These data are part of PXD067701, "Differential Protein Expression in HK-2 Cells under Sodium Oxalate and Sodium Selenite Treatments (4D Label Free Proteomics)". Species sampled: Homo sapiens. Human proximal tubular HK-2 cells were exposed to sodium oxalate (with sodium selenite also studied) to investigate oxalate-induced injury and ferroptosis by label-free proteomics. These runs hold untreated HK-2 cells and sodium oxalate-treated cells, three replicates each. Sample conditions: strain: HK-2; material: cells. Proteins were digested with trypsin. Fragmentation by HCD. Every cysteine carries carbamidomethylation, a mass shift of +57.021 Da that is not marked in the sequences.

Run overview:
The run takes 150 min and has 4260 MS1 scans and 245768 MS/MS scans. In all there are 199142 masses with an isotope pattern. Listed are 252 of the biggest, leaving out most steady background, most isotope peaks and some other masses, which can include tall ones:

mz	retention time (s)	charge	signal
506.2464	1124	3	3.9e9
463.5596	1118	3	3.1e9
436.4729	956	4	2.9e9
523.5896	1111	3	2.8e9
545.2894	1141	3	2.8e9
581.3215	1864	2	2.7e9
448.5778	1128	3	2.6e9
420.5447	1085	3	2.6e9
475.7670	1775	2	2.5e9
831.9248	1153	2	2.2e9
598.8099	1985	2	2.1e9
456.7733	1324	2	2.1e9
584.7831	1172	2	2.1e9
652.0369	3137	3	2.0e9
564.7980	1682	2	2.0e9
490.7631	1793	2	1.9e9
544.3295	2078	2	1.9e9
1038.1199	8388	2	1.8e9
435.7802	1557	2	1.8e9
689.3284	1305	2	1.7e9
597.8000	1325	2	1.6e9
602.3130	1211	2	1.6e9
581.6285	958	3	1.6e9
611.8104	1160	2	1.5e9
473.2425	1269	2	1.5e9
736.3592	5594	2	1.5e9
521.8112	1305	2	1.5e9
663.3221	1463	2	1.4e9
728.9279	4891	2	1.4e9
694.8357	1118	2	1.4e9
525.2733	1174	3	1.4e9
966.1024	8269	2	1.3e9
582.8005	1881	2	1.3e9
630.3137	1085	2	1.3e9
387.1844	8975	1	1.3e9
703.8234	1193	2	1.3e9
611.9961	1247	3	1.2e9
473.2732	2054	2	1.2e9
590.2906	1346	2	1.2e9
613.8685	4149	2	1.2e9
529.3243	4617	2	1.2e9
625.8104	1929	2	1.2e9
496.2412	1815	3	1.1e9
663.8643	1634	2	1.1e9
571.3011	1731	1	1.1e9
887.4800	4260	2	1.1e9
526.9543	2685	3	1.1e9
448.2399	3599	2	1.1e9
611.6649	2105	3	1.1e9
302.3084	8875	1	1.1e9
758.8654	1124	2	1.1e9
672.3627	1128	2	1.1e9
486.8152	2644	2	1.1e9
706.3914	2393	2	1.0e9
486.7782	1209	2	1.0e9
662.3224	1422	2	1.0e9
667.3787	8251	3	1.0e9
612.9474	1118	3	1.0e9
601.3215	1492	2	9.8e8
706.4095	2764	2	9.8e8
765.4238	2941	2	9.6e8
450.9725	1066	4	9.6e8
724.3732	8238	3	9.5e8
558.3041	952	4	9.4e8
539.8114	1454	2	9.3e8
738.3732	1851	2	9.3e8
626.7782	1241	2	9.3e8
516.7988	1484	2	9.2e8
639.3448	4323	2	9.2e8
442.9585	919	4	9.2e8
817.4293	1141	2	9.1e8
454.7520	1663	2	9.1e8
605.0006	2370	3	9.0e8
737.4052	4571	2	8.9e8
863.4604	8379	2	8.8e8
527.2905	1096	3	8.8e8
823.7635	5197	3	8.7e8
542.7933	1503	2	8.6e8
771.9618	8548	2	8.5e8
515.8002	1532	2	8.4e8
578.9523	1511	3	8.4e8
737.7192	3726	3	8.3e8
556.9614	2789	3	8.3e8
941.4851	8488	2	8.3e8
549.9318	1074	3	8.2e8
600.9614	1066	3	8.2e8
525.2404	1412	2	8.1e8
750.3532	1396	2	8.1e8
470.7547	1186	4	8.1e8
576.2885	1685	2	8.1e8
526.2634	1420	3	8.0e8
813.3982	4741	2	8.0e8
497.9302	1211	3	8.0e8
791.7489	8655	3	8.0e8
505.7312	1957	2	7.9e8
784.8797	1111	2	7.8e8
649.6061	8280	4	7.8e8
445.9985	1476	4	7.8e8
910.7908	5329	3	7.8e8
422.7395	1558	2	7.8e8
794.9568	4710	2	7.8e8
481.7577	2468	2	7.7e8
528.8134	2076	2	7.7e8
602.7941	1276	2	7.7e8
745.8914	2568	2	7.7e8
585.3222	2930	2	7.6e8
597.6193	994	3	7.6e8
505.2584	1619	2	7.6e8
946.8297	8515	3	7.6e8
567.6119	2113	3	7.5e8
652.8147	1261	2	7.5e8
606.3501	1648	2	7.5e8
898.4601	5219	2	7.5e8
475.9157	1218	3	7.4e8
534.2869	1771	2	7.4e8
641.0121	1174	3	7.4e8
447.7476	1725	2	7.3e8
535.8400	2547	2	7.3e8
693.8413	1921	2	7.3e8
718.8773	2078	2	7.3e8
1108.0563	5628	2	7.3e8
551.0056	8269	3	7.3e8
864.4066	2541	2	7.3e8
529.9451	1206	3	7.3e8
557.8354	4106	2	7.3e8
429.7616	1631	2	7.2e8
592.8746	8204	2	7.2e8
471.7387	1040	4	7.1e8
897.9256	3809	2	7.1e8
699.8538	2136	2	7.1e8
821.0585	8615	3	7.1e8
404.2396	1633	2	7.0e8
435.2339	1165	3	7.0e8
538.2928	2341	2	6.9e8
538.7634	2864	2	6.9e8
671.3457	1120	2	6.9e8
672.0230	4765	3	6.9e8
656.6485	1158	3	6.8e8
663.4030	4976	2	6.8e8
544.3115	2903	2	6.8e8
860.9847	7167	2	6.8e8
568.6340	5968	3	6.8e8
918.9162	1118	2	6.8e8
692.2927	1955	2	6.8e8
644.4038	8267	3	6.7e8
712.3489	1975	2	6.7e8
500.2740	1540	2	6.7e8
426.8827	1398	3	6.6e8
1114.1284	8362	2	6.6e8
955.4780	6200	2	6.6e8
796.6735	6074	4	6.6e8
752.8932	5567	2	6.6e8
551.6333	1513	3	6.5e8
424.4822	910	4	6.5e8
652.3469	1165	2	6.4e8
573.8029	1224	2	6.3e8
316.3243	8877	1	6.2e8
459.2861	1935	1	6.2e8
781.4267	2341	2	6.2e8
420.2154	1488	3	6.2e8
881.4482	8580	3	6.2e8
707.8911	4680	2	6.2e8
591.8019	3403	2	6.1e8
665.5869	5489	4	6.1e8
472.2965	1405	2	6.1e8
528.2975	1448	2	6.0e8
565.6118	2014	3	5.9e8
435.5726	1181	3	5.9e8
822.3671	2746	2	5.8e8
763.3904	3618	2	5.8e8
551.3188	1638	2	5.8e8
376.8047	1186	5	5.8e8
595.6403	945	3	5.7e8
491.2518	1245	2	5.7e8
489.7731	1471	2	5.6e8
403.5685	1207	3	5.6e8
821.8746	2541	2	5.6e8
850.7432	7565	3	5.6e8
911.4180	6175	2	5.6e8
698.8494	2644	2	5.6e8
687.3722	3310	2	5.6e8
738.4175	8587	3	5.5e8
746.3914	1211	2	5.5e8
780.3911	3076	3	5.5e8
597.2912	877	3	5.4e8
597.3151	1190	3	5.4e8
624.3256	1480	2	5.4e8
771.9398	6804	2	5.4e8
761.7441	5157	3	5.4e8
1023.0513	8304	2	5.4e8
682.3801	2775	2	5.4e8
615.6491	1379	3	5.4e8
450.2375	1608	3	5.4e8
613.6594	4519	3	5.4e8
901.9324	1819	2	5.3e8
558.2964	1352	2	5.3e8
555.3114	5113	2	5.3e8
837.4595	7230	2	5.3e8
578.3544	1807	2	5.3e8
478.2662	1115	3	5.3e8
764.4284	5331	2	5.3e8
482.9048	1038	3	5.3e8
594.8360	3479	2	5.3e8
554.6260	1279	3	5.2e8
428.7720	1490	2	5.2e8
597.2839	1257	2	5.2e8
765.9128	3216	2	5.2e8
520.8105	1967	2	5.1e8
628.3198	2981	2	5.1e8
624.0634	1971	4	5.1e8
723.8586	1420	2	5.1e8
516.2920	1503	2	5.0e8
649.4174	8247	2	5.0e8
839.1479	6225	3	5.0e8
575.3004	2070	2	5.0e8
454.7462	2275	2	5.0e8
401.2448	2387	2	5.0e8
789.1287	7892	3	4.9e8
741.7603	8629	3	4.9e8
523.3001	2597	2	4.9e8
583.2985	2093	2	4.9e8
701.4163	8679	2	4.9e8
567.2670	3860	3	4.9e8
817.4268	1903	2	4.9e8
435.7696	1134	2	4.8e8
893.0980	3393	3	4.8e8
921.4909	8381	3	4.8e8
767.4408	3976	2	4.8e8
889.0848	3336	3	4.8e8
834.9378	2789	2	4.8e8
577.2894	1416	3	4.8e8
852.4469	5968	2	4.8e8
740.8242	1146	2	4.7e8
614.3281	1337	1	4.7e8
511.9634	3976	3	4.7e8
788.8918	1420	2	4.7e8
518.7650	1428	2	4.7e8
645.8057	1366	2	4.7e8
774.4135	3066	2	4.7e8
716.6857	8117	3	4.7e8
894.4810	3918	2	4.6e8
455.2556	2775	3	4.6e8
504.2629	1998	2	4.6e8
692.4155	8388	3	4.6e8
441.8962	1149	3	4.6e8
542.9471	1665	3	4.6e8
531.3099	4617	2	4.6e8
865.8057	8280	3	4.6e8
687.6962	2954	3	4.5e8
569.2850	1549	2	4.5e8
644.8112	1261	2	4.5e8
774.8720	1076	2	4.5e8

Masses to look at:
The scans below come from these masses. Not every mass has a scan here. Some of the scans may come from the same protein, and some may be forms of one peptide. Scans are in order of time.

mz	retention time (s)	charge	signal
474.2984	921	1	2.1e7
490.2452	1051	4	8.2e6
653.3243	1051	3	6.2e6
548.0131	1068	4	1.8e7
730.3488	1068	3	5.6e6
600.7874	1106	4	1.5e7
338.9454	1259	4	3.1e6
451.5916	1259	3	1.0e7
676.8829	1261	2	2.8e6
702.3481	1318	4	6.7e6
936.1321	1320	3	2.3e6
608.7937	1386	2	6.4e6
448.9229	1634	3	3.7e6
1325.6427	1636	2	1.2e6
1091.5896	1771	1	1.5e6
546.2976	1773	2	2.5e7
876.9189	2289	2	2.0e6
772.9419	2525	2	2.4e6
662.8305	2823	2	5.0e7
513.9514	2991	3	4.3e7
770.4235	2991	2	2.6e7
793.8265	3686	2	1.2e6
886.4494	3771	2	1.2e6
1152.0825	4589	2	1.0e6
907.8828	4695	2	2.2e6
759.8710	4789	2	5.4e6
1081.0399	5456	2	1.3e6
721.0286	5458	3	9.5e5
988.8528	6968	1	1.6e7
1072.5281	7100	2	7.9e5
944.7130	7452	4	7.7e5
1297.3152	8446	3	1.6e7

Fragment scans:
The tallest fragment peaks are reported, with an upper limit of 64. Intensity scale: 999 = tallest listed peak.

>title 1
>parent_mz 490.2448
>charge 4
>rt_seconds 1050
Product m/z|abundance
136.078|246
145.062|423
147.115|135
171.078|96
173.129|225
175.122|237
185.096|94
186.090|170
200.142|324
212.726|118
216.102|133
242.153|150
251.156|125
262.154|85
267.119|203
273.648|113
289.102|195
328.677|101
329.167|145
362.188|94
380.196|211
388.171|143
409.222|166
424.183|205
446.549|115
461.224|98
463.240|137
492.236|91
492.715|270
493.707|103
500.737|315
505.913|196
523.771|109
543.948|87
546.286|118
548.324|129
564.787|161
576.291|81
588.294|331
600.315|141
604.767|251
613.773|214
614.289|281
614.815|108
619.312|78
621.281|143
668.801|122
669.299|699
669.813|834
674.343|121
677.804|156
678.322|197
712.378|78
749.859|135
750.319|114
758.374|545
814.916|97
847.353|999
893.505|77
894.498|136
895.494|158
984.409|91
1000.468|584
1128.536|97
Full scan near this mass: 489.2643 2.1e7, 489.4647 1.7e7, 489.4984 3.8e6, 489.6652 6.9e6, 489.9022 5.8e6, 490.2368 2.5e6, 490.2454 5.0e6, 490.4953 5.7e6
Peak annotations: 175.122 (y(1) +R); 262.154 (y(2) +S); 409.222 (y(3) +F); 546.286 (y(4) +H); 273.648 (y(4)^2); 674.343 (y(5) +Q); 1000.468 (y(8) +PND); 500.737 (y(8)^2); 564.787 (y(9)^2 +K); 758.374 (y(12)^2 +CQV); 505.913 (y(12)^3); 814.916 (y(13)^2 +I); 145.062 (b(2) +SG); 216.102 (b(3) +A); 329.167 (y(5)-17^2); 749.859 (y(12)-17^2); 576.291 (b(11)-18^2); 388.171 (internal-NIC)
Top hit: SGANICQVKPNDQHFSR - 99%
From: Cation-independent mannose-6-phosphate receptor (IGF2R, P11717)

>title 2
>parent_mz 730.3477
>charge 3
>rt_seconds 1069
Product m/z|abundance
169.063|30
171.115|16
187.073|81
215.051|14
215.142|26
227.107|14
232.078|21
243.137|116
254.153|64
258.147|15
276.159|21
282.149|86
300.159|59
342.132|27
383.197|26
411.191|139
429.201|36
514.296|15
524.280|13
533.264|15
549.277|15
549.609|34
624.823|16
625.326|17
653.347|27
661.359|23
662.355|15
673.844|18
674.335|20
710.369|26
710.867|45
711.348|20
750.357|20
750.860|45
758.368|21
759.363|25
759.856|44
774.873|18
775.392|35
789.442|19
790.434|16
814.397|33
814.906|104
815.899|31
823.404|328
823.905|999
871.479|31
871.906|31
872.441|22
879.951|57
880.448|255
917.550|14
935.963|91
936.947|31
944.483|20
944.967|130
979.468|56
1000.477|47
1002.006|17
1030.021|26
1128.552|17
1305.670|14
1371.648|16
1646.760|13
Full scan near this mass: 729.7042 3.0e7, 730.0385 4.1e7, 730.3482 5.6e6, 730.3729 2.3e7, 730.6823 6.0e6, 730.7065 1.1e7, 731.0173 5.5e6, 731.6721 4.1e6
Against scan 1, this peptide measures about 231.07 Da heavier. Shared peaks include scan 1's y(5), y(8), y(12)^2 and y(13)^2.
Peak annotations: 674.335 (y(5)); 1000.477 (y(8) +PND); 1128.552 (y(9) +K); 758.368 (y(12)^2 +CQV); 814.906 (y(13)^2 +I); 871.906 (y(14)^2 +N); 935.963 (y(16)^2 +GA); 979.468 (y(17)^2 +S); 232.078 (b(2) +AC)
Top hit: ACSGANICQVKPNDQHFSR - 90%
From: Cation-independent mannose-6-phosphate receptor (IGF2R, P11717)

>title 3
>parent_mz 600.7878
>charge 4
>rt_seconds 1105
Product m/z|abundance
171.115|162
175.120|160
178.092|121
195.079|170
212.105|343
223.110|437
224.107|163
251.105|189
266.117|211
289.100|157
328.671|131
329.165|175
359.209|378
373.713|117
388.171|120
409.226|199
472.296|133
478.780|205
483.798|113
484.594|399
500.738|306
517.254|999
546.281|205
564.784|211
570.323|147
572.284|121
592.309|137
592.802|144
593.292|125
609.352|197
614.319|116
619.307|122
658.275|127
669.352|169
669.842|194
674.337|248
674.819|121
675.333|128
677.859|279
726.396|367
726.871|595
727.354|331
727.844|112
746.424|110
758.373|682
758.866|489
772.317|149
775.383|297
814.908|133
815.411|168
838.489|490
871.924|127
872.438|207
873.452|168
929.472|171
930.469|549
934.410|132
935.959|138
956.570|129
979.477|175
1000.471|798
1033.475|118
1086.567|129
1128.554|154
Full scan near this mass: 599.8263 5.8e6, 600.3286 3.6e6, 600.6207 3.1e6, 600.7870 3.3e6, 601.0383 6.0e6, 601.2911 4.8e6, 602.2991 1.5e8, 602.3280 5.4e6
Against scan 2, this peptide measures about 211.10 Da heavier. Shared peaks include scan 2's y(5), y(8), y(9), y(12)^2, y(13)^2, y(14)^2, y(16)^2 and y(17)^2.
Peak annotations: 175.120 (y(1) +R); 409.226 (y(3) +FS); 546.281 (y(4) +H); 674.337 (y(5) +Q); 1000.471 (y(8) +PND); 500.738 (y(8)^2); 1128.554 (y(9) +K); 564.784 (y(9)^2); 614.319 (y(10)^2 +V); 758.373 (y(12)^2 +CQ); 814.908 (y(13)^2 +I); 871.924 (y(14)^2 +N); 935.959 (y(16)^2 +GA); 979.477 (y(17)^2 +S); 212.105 (b(2) +NP); 658.275 (b(7)); 772.317 (b(8) +N); 328.671 (y(5)-18^2); 329.165 (y(5)-17^2); 669.352 (y(11)-18^2); 669.842 (y(11)-17^2); 195.079 (b(2)-17); 266.117 (b(3)-17); 388.171 (internal-NIC); 815.411 (y(13)^2 13C)
Top hit: NPACSGANICQVKPNDQHFSR - 99%
From: Cation-independent mannose-6-phosphate receptor (IGF2R, P11717)

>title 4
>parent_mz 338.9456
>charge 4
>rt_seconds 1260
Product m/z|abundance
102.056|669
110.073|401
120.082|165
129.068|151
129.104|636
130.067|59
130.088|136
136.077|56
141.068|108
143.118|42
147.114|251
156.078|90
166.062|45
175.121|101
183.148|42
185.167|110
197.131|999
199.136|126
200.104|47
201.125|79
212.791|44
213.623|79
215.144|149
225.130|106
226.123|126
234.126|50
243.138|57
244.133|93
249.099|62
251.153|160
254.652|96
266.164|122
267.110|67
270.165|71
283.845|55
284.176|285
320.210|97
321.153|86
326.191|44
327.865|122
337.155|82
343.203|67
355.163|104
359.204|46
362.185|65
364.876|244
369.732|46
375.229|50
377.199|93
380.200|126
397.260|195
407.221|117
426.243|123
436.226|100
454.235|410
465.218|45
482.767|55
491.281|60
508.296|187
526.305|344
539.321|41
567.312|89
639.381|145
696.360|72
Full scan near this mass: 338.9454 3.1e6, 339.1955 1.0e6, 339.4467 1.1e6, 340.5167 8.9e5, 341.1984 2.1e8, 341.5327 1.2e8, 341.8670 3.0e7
Peak annotations: 147.114 (y(1) +K); 284.176 (y(2) +H); 397.260 (y(3) +L); 199.136 (y(3)^2); 526.305 (y(4) +E); 639.381 (y(5) +I); 369.732 (y(6)^2 +V); 327.865 (y(8)^3 +DK); 243.138 (b(2) +EL); 129.104 (y(1)-18); 130.088 (y(1)-17); 266.164 (y(2)-18); 508.296 (y(4)-18); 254.652 (y(4)-18^2); 696.360 (b(6)-18); 102.056 (a(1)); 215.144 (a(2)); 343.203 (internal-DKV); 110.073 (imm. H)
Top hit: ELEDKVIELHK - 99%
From: Band 4.1-like protein 3 (EPB41L3, Q9Y2J2)

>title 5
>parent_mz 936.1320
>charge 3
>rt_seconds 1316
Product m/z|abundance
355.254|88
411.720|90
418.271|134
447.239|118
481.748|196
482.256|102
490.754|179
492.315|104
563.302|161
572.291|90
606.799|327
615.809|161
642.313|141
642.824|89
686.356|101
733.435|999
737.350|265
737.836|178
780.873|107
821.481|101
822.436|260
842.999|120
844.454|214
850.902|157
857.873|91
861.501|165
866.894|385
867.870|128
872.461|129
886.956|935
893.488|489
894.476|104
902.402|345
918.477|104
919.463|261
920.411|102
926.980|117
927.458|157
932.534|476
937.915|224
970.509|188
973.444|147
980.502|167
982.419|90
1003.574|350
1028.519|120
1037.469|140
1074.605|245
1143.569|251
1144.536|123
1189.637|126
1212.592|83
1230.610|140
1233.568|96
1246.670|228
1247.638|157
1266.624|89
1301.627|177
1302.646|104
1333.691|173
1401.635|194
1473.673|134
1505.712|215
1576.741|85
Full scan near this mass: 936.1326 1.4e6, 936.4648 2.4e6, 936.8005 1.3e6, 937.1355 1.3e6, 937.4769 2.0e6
Peak annotations: 418.271 (y(4)); 733.435 (y(7) +PAF); 861.501 (y(8) +Q); 932.534 (y(9) +A); 1003.574 (y(10) +A); 1074.605 (y(11) +A); 1189.637 (y(12) +D); 1246.670 (y(13) +G); 1333.691 (y(14) +S); 1505.712 (y(16) +GD); 355.254 (b(3) +RVV); 492.315 (b(4) +H); 822.436 (b(8)); 411.720 (b(8)^2); 447.239 (b(9)^2 +A); 980.502 (b(10) +S); 490.754 (b(10)^2); 1143.569 (b(11) +Y); 572.291 (b(11)^2); 1230.610 (b(12) +S); 615.809 (b(12)^2); 1301.627 (b(13) +A); 1473.673 (b(15) +GD); 737.350 (b(15)^2); 780.873 (b(16)^2 +S); 866.894 (b(18)^2 +GD); 902.402 (b(19)^2 +A); 937.915 (b(20)^2 +A); 973.444 (b(21)^2 +A); 1037.469 (b(22)^2 +Q); 844.454 (y(8)-17); 481.748 (b(10)-18^2); 1212.592 (b(12)-18); 606.799 (b(12)-18^2); 642.313 (b(13)-18^2); 857.873 (b(18)-18^2)
Top hit: RVVHASGDASYSAGDSGDAAAQPAFTGIK - 99%
From: Band 4.1-like protein 3 (EPB41L3, Q9Y2J2)

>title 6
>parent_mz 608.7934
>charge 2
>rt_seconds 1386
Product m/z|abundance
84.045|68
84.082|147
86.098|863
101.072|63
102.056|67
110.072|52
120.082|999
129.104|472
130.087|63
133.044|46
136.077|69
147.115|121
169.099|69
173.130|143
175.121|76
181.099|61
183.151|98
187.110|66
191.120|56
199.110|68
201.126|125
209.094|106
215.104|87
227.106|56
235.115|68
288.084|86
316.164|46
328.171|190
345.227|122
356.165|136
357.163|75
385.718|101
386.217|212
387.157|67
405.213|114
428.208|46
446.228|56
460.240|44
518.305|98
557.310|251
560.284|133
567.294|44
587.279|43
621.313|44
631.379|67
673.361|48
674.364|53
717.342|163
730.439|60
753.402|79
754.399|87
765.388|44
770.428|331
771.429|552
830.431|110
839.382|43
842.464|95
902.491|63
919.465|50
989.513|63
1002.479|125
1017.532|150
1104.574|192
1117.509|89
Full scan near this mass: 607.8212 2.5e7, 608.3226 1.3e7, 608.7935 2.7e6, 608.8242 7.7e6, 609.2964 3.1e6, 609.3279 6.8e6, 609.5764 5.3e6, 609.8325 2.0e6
Peak annotations: 175.121 (y(1) +R); 345.227 (y(3) +GI); 557.310 (y(5) +PD); 717.342 (y(6) +C); 830.431 (y(7) +L); 1002.479 (y(9) +GD); 1117.509 (y(10) +D); 215.104 (b(2) +VD); 387.157 (b(4) +GD); 187.110 (a(2)); 288.084 (internal-DGD); 86.098 (imm. L/I); 133.044 (imm. C(cam))
Top hit: VDGDLCPDGIR - 99%
From: Cation-independent mannose-6-phosphate receptor (IGF2R, P11717)

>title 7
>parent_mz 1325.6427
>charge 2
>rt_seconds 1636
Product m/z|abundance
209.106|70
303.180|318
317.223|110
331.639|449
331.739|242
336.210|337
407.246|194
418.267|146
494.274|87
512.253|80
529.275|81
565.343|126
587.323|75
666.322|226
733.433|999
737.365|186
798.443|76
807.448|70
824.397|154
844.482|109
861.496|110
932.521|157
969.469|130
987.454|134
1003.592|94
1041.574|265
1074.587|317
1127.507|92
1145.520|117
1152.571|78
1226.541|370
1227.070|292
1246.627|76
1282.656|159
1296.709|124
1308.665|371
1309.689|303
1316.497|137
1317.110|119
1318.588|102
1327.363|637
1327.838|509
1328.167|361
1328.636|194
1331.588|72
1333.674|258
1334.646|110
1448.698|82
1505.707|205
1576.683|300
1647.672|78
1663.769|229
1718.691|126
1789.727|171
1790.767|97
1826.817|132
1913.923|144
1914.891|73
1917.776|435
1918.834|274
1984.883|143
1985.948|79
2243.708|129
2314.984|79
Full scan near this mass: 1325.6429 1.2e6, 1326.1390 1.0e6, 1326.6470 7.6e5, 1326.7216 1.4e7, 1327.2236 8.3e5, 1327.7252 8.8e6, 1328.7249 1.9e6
Against scan 5, the neutral mass is about 156.10 Da lighter. Shared peaks include scan 5's y(4), y(7), y(8), y(9), y(11), y(14) and y(16). Moved by the same mass: scan 5's b(4) to 336.210 (b(3) here), b(8) to 666.322 (b(7) here), b(10) to 824.397 (b(9) here), b(11) to 987.454 (b(10) here), b(13) to 1145.520 (b(12) here).
Peak annotations: 317.223 (y(3) +GIK); 418.267 (y(4) +T); 565.343 (y(5) +F); 733.433 (y(7) +PA); 861.496 (y(8) +Q); 932.521 (y(9) +A); 1074.587 (y(11) +AA); 1246.627 (y(13) +GD); 1333.674 (y(14) +S); 1448.698 (y(15) +D); 1505.707 (y(16) +G); 1663.769 (y(18) +SA); 1913.923 (y(20) +SY); 1226.541 (y(26)^2); 336.210 (b(3) +VVH); 407.246 (b(4) +A); 494.274 (b(5) +S); 666.322 (b(7) +GD); 737.365 (b(8) +A); 824.397 (b(9) +S); 987.454 (b(10) +Y); 1145.520 (b(12) +SA); 1647.672 (b(18)); 1718.691 (b(19) +A); 1789.727 (b(20) +A); 1127.507 (b(12)-18); 1317.110 (precursor-17^2); 587.323 (internal-PAFTGI)
Top hit: VVHASGDASYSAGDSGDAAAQPAFTGIK - 99%
From: Band 4.1-like protein 3 (EPB41L3, Q9Y2J2)

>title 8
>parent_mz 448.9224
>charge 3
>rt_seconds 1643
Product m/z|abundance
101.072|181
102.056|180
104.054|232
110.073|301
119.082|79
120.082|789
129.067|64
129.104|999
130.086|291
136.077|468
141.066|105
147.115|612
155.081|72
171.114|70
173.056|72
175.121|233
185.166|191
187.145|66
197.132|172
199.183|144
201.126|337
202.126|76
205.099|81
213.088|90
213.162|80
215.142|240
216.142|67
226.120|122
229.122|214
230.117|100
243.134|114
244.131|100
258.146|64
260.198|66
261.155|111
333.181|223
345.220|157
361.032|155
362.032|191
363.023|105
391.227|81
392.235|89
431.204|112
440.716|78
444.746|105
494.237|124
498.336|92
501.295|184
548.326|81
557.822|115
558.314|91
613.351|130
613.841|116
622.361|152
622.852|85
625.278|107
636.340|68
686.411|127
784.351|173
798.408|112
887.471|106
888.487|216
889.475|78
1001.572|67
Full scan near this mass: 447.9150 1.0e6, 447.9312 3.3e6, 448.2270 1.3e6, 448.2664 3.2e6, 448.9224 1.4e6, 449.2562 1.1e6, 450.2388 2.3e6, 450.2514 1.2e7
Peak annotations: none made
Top hit: unknown

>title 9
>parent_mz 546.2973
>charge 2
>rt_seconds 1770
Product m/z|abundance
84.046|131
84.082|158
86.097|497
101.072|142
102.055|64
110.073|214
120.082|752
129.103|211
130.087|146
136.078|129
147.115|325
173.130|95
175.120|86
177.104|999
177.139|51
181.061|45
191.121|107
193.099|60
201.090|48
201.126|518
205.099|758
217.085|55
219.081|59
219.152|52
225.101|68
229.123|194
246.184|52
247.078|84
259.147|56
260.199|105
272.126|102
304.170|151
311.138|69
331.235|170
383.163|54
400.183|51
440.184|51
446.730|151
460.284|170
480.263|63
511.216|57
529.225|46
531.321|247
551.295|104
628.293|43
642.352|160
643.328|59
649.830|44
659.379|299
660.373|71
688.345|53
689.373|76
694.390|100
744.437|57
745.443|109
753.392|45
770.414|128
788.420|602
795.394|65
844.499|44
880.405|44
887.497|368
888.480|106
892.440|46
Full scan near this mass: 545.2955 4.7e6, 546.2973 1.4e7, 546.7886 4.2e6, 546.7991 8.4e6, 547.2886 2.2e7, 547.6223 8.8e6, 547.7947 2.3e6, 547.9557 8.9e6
Peak annotations: 147.115 (y(1) +K); 260.199 (y(2) +L); 331.235 (y(3) +A); 460.284 (y(4) +E); 531.321 (y(5) +A); 659.379 (y(6) +Q); 788.420 (y(7) +E); 887.497 (y(8) +V); 205.099 (b(2) +GF); 304.170 (b(3) +V); 129.103 (y(1)-18); 130.087 (y(1)-17); 642.352 (y(6)-17); 770.414 (y(7)-18); 177.104 (a(2)); 201.090 (internal-AE); 201.126 (internal-VE-28); 229.123 (internal-VE); 272.126 (internal-AEA); 84.046 (imm. E-18); 84.082 (imm. K-17); 86.097 (imm. L/I); 101.072 (imm. Q); 102.055 (imm. E); 120.082 (imm. F)
Top hit: GFVEQAEALK - 99%
From: Peroxiredoxin-5, mitochondrial (PRDX5, P30044)

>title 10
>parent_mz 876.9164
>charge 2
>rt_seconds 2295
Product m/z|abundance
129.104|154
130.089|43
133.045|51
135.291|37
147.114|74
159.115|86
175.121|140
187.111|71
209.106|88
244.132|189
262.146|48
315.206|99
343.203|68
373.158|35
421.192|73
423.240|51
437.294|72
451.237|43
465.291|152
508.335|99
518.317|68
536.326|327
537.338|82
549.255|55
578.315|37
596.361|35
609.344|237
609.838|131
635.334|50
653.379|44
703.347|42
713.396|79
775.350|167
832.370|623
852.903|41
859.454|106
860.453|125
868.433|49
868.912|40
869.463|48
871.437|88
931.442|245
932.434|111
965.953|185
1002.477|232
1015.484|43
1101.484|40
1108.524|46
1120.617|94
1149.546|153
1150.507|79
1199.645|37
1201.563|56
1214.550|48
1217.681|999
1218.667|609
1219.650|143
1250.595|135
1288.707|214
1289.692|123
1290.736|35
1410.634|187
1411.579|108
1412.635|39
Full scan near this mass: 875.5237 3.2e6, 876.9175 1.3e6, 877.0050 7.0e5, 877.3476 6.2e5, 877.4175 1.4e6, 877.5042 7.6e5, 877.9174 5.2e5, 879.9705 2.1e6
Peak annotations: 147.114 (y(1) +K); 421.192 (y(4) +GGC); 549.255 (y(5) +Q); 775.350 (y(7) +PE); 832.370 (y(8) +G); 931.442 (y(9) +V); 1002.477 (y(10) +A); 1149.546 (y(11) +F); 1250.595 (y(12) +T); 1410.634 (y(13) +C); 187.111 (b(2) +SV); 244.132 (b(3) +G); 343.203 (b(4) +V); 129.104 (y(1)-18); 130.089 (y(1)-17); 159.115 (a(2)); 315.206 (a(4)); 133.045 (imm. C(cam))
Top hit: SVGVCTFAVGPEQGGCK - 99%
From: Cation-independent mannose-6-phosphate receptor (IGF2R, P11717)

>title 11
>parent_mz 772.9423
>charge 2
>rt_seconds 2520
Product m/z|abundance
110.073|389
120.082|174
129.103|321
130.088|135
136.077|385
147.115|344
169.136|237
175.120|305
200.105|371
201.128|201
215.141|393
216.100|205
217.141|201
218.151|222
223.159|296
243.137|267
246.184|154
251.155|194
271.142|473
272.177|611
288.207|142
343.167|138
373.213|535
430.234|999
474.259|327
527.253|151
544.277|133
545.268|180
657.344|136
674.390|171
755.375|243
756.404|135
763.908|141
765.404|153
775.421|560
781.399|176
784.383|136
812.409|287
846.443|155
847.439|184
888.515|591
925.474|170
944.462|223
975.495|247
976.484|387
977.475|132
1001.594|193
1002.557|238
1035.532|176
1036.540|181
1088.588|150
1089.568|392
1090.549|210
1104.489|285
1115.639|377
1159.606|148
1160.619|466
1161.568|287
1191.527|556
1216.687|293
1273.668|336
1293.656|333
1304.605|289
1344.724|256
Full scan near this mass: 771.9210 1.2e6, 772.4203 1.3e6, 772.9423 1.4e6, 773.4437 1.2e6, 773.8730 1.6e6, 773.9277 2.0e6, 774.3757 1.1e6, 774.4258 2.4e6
Peak annotations: 147.115 (y(1) +K); 373.213 (y(3) +PE); 474.259 (y(4) +T); 674.390 (y(6) +TV); 775.421 (y(7) +T); 888.515 (y(8) +I); 1001.594 (y(9) +L); 1115.639 (y(10) +N); 1216.687 (y(11) +T); 1344.724 (y(12) +Q); 201.128 (b(2) +IS); 430.234 (b(4) +QT); 544.277 (b(5) +N); 129.103 (y(1)-18); 130.088 (y(1)-17); 657.344 (y(6)-17); 527.253 (b(5)-17)
Top hit: ISQTNLITTVTPEK - 99%
From: Band 4.1-like protein 3 (EPB41L3, Q9Y2J2)

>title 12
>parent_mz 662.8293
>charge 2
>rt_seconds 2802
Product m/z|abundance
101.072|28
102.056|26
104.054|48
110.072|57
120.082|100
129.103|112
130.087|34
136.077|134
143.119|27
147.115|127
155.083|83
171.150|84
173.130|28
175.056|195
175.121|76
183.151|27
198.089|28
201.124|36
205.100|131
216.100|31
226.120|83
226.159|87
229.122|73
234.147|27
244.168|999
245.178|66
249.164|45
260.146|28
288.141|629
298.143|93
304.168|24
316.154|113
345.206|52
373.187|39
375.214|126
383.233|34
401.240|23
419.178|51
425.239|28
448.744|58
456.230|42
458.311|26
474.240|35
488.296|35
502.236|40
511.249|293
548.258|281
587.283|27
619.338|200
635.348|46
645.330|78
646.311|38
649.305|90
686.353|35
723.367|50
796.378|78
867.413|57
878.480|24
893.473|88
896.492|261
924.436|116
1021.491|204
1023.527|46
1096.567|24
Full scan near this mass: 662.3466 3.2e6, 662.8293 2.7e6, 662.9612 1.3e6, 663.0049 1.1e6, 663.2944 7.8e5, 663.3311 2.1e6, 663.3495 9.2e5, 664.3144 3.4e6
Peak annotations: 147.115 (y(1) +K); 234.147 (y(2) +S); 548.258 (y(5) +PGC); 649.305 (y(6) +T); 796.378 (y(7) +F); 867.413 (y(8) +A); 924.436 (y(9) +G); 1021.491 (y(10) +P); 511.249 (y(10)^2); 205.100 (b(2) +FG); 304.168 (b(3) +V); 129.103 (y(1)-18); 130.087 (y(1)-17); 316.154 (y(6)-18^2); 502.236 (y(10)-18^2); 226.120 (internal-PGA); 474.240 (internal-PGAFT); 120.082 (imm. F)
Top hit: FGVPGAFTPGCSK - 99%
From: Peroxiredoxin-5, mitochondrial (PRDX5, P30044)

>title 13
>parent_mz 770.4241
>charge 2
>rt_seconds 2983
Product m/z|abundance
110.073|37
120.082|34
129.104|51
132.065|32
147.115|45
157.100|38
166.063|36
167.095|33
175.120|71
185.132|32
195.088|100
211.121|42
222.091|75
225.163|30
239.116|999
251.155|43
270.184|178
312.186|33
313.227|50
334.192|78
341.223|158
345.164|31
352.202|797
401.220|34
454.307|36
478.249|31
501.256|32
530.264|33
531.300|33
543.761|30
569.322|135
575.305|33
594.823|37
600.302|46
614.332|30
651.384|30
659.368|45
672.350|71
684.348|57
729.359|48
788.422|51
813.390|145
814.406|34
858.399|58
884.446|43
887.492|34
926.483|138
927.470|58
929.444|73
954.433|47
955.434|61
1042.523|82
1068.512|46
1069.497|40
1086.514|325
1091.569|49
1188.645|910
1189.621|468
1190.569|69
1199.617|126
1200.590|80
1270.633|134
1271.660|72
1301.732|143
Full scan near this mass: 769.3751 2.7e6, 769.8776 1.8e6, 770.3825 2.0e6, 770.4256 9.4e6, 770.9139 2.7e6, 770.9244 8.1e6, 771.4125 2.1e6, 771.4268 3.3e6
Relative to scan 9, this peptide measures about 448.25 Da heavier. The peaks in common include scan 9's y(1), y(7) and y(8).
Peak annotations: 147.115 (y(1) +K); 788.422 (y(7)); 887.492 (y(8) +V); 1188.645 (y(11) +PGF); 594.823 (y(11)^2); 1301.732 (y(12) +L); 239.116 (b(2) +TH); 352.202 (b(3) +L); 129.104 (y(1)-18); 313.227 (y(3)-18); 334.192 (b(3)-18); 211.121 (a(2)); 185.132 (internal-AL); 251.155 (internal-HL); 401.220 (internal-PGFV); 530.264 (internal-PGFVE); 110.073 (imm. H); 120.082 (imm. F)
Top hit: THLPGFVEQAEALK - 99%
From: Peroxiredoxin-5, mitochondrial (PRDX5, P30044)
Looks chimeric with: GVIALCIEDGSIHR, charge 2, m/z 770.41; its peaks: 157.100 (b(2)); 175.120 (y(1)); 270.184 (b(3)); 341.223 (b(4)); 454.307 (b(5)); 569.322 (y(5)); 684.348 (y(6)); 813.390 (y(7)); 926.483 (y(8)); 1086.514 (y(9)); 1270.633 (y(11))

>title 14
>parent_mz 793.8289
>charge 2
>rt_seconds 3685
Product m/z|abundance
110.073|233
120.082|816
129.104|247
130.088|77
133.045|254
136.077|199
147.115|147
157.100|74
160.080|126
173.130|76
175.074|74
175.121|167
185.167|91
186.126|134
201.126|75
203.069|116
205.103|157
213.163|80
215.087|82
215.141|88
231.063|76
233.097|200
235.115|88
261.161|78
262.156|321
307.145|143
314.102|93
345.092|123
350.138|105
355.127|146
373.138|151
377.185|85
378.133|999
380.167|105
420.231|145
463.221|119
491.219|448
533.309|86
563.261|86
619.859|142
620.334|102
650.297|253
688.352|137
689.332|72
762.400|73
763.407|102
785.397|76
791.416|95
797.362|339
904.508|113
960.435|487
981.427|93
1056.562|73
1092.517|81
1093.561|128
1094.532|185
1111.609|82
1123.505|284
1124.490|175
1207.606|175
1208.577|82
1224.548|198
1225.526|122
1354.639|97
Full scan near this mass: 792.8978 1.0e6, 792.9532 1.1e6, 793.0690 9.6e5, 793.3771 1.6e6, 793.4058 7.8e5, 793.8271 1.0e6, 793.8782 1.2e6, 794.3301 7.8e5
Peak annotations: 175.121 (y(1) +R); 262.156 (y(2) +S); 377.185 (y(3) +D); 563.261 (y(4) +W); 650.297 (y(5) +S); 797.362 (y(6) +F); 960.435 (y(7) +Y); 1123.505 (y(8) +Y); 1224.548 (y(9) +T); 203.069 (b(2) +DS); 345.092 (b(3)-18); 175.074 (a(2)); 120.082 (imm. F); 133.045 (imm. C(cam)); 136.077 (imm. Y)
Top hit: DSCTYYFSWDSR - 99%
From: Cation-independent mannose-6-phosphate receptor (IGF2R, P11717)

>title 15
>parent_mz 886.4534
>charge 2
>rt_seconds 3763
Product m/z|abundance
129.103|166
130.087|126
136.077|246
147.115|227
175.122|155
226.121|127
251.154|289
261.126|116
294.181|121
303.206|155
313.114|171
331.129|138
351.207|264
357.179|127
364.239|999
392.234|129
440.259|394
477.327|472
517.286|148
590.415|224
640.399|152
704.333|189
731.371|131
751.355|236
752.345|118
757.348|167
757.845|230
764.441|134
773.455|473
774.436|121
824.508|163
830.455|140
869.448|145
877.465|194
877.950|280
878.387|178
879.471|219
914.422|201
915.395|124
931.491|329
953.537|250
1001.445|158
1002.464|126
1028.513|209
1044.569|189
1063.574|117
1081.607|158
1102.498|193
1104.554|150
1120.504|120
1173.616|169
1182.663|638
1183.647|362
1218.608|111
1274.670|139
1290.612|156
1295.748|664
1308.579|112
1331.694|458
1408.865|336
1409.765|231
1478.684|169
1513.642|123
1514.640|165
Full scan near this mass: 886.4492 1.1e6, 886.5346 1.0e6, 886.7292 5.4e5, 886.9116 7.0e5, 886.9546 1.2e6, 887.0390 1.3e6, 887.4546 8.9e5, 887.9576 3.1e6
Peak annotations: 147.115 (y(1) +K); 294.181 (y(2) +F); 351.207 (y(3) +G); 1120.504 (b(9)); 1308.579 (b(11) +ST); 1478.684 (b(13) +IG); 129.103 (y(1)-18); 130.087 (y(1)-17); 751.355 (y(13)-17^2); 1102.498 (b(9)-18)
Top hit: RPGEFEQFESTIGFK - 65%
From: Band 4.1-like protein 3 (EPB41L3, Q9Y2J2), if the peptide is right

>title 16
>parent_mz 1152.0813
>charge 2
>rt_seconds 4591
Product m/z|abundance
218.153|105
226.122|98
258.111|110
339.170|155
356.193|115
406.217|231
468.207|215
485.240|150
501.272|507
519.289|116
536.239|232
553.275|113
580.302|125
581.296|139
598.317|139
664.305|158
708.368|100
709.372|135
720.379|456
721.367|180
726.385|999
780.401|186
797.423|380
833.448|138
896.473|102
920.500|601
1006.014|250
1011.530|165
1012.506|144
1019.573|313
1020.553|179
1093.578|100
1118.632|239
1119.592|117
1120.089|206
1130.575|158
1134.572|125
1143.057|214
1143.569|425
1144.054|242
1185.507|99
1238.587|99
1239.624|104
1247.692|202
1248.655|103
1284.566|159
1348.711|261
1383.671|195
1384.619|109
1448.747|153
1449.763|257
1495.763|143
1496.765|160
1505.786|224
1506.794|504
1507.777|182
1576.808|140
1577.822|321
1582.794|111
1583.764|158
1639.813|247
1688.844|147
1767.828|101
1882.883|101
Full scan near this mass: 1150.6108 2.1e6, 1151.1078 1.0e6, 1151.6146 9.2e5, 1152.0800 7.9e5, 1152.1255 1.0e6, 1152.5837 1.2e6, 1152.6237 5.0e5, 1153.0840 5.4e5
Peak annotations: 218.153 (y(2) +AK); 406.217 (y(4) +GM); 519.289 (y(5) +L); 720.379 (y(7) +SN); 833.448 (y(8) +I); 920.500 (y(9) +S); 1019.573 (y(10) +V); 1118.632 (y(11) +V); 1348.711 (y(13) +TE); 1495.763 (y(14) +F); 1582.794 (y(15) +S); 1639.813 (y(16) +G); 1006.014 (y(19)^2 +KDQ); 536.239 (b(4)); 664.305 (b(5) +Q); 1185.507 (b(10)); 1284.566 (b(11) +V); 1583.764 (b(14) +VSI); 501.272 (y(10)-18^2); 1767.828 (b(16)-17); 1143.057 (precursor-18^2); 1143.569 (precursor-17^2); 1496.765 (y(14) 13C)
Top hit: YEKDQGSFTEVVSISNLGMAK - 99%
From: Cation-independent mannose-6-phosphate receptor (IGF2R, P11717)

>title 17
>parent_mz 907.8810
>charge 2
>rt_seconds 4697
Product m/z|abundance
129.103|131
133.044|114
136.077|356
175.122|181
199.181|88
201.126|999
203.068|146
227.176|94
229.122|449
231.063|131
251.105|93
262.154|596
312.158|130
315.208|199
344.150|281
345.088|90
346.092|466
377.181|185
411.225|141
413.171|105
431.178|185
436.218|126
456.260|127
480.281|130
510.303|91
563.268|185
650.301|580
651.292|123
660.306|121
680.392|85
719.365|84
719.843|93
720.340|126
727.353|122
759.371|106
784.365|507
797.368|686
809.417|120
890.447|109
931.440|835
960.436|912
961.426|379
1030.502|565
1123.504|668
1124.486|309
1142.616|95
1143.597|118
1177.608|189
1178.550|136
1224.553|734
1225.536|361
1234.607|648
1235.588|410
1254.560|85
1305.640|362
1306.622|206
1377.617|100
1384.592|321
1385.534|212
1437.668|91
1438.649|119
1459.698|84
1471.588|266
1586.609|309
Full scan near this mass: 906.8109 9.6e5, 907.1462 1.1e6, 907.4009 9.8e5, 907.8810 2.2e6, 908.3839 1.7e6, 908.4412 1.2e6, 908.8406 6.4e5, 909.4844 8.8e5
Relative to scan 14, this peptide measures about 228.10 Da heavier. Recurring here: scan 14's y(2), y(3), y(4), y(5), y(6), y(7), y(8) and y(9). Shifted by that mass: scan 14's b(2) to 431.178 (b(4) here).
Peak annotations: 175.122 (y(1) +R); 262.154 (y(2) +S); 377.181 (y(3) +D); 563.268 (y(4) +W); 650.301 (y(5) +S); 797.368 (y(6) +F); 960.436 (y(7) +Y); 1123.504 (y(8) +Y); 1224.553 (y(9) +T); 1384.592 (y(10) +C); 1471.588 (y(11) +S); 229.122 (b(2) +DI); 344.150 (b(3) +D); 431.178 (b(4) +S); 413.171 (b(4)-18); 201.126 (a(2)); 203.068 (internal-DS); 133.044 (imm. C(cam)); 136.077 (imm. Y)
Top hit: DIDSCTYYFSWDSR - 99%
From: Cation-independent mannose-6-phosphate receptor (IGF2R, P11717)

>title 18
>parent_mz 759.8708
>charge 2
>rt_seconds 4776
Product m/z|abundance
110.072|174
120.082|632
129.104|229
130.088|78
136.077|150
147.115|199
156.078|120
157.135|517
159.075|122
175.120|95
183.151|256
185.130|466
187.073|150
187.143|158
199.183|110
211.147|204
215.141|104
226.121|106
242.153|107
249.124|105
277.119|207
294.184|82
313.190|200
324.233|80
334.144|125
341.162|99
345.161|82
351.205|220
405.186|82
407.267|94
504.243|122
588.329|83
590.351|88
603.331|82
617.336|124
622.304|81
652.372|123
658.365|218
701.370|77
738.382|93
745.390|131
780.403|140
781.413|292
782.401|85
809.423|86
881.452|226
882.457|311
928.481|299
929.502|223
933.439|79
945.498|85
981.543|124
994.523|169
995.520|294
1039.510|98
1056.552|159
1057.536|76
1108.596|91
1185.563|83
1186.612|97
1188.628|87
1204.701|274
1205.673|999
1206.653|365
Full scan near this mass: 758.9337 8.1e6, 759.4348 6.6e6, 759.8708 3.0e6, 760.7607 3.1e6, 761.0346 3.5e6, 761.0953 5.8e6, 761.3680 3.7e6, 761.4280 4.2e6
Peak annotations: 147.115 (y(1) +K); 294.184 (y(2) +F); 351.205 (y(3) +G); 652.372 (y(6) +STI); 781.413 (y(7) +E); 928.481 (y(8) +F); 1056.552 (y(9) +Q); 187.073 (b(2) +GE); 334.144 (b(3) +F); 129.104 (y(1)-18); 130.088 (y(1)-17); 1039.510 (y(9)-17); 159.075 (a(2)); 120.082 (imm. F)
Top hit: GEFEQFESTIGFK - 99%
From: Band 4.1-like protein 3 (EPB41L3, Q9Y2J2)

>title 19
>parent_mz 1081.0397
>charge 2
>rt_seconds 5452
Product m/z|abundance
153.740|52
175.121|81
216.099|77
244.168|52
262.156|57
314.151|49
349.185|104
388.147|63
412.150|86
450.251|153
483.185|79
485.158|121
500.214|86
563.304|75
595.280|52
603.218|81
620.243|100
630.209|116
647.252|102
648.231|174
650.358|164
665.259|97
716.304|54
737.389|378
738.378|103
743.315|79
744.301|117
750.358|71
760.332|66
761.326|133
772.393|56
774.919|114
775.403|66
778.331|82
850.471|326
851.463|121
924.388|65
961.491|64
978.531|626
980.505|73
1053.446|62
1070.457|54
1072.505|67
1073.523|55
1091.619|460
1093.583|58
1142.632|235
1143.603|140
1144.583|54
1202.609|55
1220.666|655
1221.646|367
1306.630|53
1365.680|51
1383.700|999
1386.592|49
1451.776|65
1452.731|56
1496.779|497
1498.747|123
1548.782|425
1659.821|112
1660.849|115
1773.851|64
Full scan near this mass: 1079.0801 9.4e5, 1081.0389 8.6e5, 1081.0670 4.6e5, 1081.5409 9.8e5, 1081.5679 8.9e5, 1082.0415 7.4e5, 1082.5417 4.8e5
Peak annotations: 175.121 (y(1) +R); 262.156 (y(2) +S); 349.185 (y(3) +S); 563.304 (y(5) +IT); 650.358 (y(6) +S); 737.389 (y(7) +S); 850.471 (y(8) +L); 978.531 (y(9) +Q); 1091.619 (y(10) +I); 1220.666 (y(11) +E); 1383.700 (y(12) +Y); 1496.779 (y(13) +L); 216.099 (b(2) +TN); 388.147 (b(4) +GD); 665.259 (b(6) +NY); 778.331 (b(7) +L); 1070.457 (b(9) +YE); 961.491 (y(9)-17); 1365.680 (y(12)-18); 485.158 (b(5)-17); 647.252 (b(6)-18); 648.231 (b(6)-17); 760.332 (b(7)-18); 761.326 (b(7)-17); 924.388 (b(8)-17); 1053.446 (b(9)-17); 1072.505 (precursor-17^2)
Top hit: TNGDNYLYEIQLSSITSSR - 99%
From: Cation-independent mannose-6-phosphate receptor (IGF2R, P11717)

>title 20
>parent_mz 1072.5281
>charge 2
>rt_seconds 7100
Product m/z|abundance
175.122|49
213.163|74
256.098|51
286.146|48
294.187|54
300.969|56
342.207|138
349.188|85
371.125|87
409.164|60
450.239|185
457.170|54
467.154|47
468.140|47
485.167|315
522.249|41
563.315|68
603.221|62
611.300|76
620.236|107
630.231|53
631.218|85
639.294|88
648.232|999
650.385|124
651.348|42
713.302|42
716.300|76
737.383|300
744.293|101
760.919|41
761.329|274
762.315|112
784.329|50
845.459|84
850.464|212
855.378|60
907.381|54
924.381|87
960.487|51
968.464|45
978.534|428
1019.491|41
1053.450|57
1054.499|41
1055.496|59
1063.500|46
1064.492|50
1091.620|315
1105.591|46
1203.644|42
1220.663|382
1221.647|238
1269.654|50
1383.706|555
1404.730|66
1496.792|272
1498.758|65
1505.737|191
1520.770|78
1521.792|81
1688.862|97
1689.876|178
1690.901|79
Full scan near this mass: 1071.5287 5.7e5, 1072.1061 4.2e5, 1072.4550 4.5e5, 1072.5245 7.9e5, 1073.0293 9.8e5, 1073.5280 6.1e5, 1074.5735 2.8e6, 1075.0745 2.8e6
Against scan 19, this peptide measures about 17.02 Da lighter. Recurring here: scan 19's y(5), y(7), y(8), y(9), y(10), y(11), y(12) and y(13). Shifted by that mass: that scan's b(4) to 371.125, b(6) to 648.232.
Peak annotations: 175.122 (y(1) +R); 349.188 (y(3) +SS); 450.239 (y(4) +T); 563.315 (y(5) +I); 737.383 (y(7) +SS); 850.464 (y(8) +L); 978.534 (y(9) +Q); 1091.620 (y(10) +I); 1220.663 (y(11) +E); 1383.706 (y(12) +Y); 1496.792 (y(13) +L); 256.098 (b(3) +TN(-nh3)G); 371.125 (b(4) +D); 485.167 (b(5) +N); 648.232 (b(6) +Y); 761.329 (b(7) +L); 924.381 (b(8) +Y); 1203.644 (y(11)-17); 467.154 (b(5)-18); 468.140 (b(5)-17); 630.231 (b(6)-18); 631.218 (b(6)-17); 744.293 (b(7)-17); 457.170 (a(5)); 620.236 (a(6)); 1063.500 (precursor-18^2)
Top hit: TN(-nh3)GDNYLYEIQLSSITSSR - 70%
From: Cation-independent mannose-6-phosphate receptor (IGF2R, P11717), if the peptide is right

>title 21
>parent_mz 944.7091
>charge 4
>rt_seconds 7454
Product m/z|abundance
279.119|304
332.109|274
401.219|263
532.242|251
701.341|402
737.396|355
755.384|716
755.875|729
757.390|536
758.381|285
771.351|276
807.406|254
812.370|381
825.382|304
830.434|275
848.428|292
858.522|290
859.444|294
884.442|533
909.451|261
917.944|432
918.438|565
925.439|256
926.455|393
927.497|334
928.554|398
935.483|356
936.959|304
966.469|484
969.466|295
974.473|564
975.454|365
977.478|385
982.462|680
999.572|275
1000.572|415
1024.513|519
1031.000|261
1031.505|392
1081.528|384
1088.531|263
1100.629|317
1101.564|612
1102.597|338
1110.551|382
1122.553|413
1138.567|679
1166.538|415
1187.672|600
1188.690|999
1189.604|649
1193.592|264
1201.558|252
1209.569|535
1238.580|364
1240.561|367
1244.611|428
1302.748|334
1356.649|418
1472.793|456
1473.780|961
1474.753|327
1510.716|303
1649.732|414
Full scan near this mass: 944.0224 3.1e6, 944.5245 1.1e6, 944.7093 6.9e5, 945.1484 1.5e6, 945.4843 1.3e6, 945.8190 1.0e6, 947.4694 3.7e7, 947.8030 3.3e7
Peak annotations: 848.428 (y(7)); 977.478 (y(8) +E); 1649.732 (y(15)); 825.382 (y(15)^2); 917.944 (y(17)^2 +GK); 974.473 (y(18)^2 +L); 1031.000 (y(19)^2 +I); 1081.528 (y(20)^2 +T); 830.434 (y(7)-18); 1031.505 (y(9)-17); 918.438 (y(17)^2 13C)
Top hit: IFMFNVCGTMPVCGTILGKPASGCEAETQTEELK - 60%
From: Cation-independent mannose-6-phosphate receptor (IGF2R, P11717), if the peptide is right

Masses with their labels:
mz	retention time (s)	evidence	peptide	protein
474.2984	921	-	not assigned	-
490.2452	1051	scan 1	SGANICQVKPNDQHFSR	IGF2R
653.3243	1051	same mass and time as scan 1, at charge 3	SGANICQVKPNDQHFSR	IGF2R
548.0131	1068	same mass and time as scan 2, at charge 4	ACSGANICQVKPNDQHFSR	IGF2R
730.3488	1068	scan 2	ACSGANICQVKPNDQHFSR	IGF2R
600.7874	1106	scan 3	NPACSGANICQVKPNDQHFSR	IGF2R
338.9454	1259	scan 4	ELEDKVIELHK	EPB41L3
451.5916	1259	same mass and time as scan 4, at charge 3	ELEDKVIELHK	EPB41L3
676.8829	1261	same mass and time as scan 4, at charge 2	ELEDKVIELHK	EPB41L3
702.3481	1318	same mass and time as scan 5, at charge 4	RVVHASGDASYSAGDSGDAAAQPAFTGIK	EPB41L3
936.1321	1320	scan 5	RVVHASGDASYSAGDSGDAAAQPAFTGIK	EPB41L3
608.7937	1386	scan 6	VDGDLCPDGIR	IGF2R
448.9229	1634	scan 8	not assigned	-
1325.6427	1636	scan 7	VVHASGDASYSAGDSGDAAAQPAFTGIK	EPB41L3
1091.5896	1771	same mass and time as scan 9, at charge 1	GFVEQAEALK	PRDX5
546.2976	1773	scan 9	GFVEQAEALK	PRDX5
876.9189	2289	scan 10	SVGVCTFAVGPEQGGCK	IGF2R
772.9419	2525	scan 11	ISQTNLITTVTPEK	EPB41L3
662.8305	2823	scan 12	FGVPGAFTPGCSK	PRDX5
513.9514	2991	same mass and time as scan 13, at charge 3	THLPGFVEQAEALK	PRDX5
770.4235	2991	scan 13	THLPGFVEQAEALK	PRDX5
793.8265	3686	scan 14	DSCTYYFSWDSR	IGF2R
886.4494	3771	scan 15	RPGEFEQFESTIGFK (uncertain)	EPB41L3, if the peptide is right
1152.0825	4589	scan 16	YEKDQGSFTEVVSISNLGMAK	IGF2R
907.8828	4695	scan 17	DIDSCTYYFSWDSR	IGF2R
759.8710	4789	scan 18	GEFEQFESTIGFK	EPB41L3
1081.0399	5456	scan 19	TNGDNYLYEIQLSSITSSR	IGF2R
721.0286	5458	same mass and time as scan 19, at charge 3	TNGDNYLYEIQLSSITSSR	IGF2R
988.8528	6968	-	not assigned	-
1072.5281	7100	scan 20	TN(-nh3)GDNYLYEIQLSSITSSR (uncertain)	IGF2R, if the peptide is right
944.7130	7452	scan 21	IFMFNVCGTMPVCGTILGKPASGCEAETQTEELK (uncertain)	IGF2R, if the peptide is right
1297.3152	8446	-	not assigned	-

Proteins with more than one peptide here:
- Scans 1, 2, 3, 6, 10, 14, 16, 17 and 19: 9 peptides of Cation-independent mannose-6-phosphate receptor (IGF2R, P11717). These scans cover residues 834-854, 1456-1466, 1835-1851, 2109-2122 and 2166-2205 of its 2491 residues. Scans 20 and 21 may belong here too.
- Scans 4, 5, 7, 11 and 18: 5 peptides of Band 4.1-like protein 3 (EPB41L3, Q9Y2J2). These scans cover residues 262-272, 354-366, 459-472 and 862-890 of its 1087 residues. Scan 15 may belong here too.
- Scans 9, 12 and 13: 3 peptides of Peroxiredoxin-5, mitochondrial (PRDX5, P30044). These scans cover residues 90-116 of its 214 residues.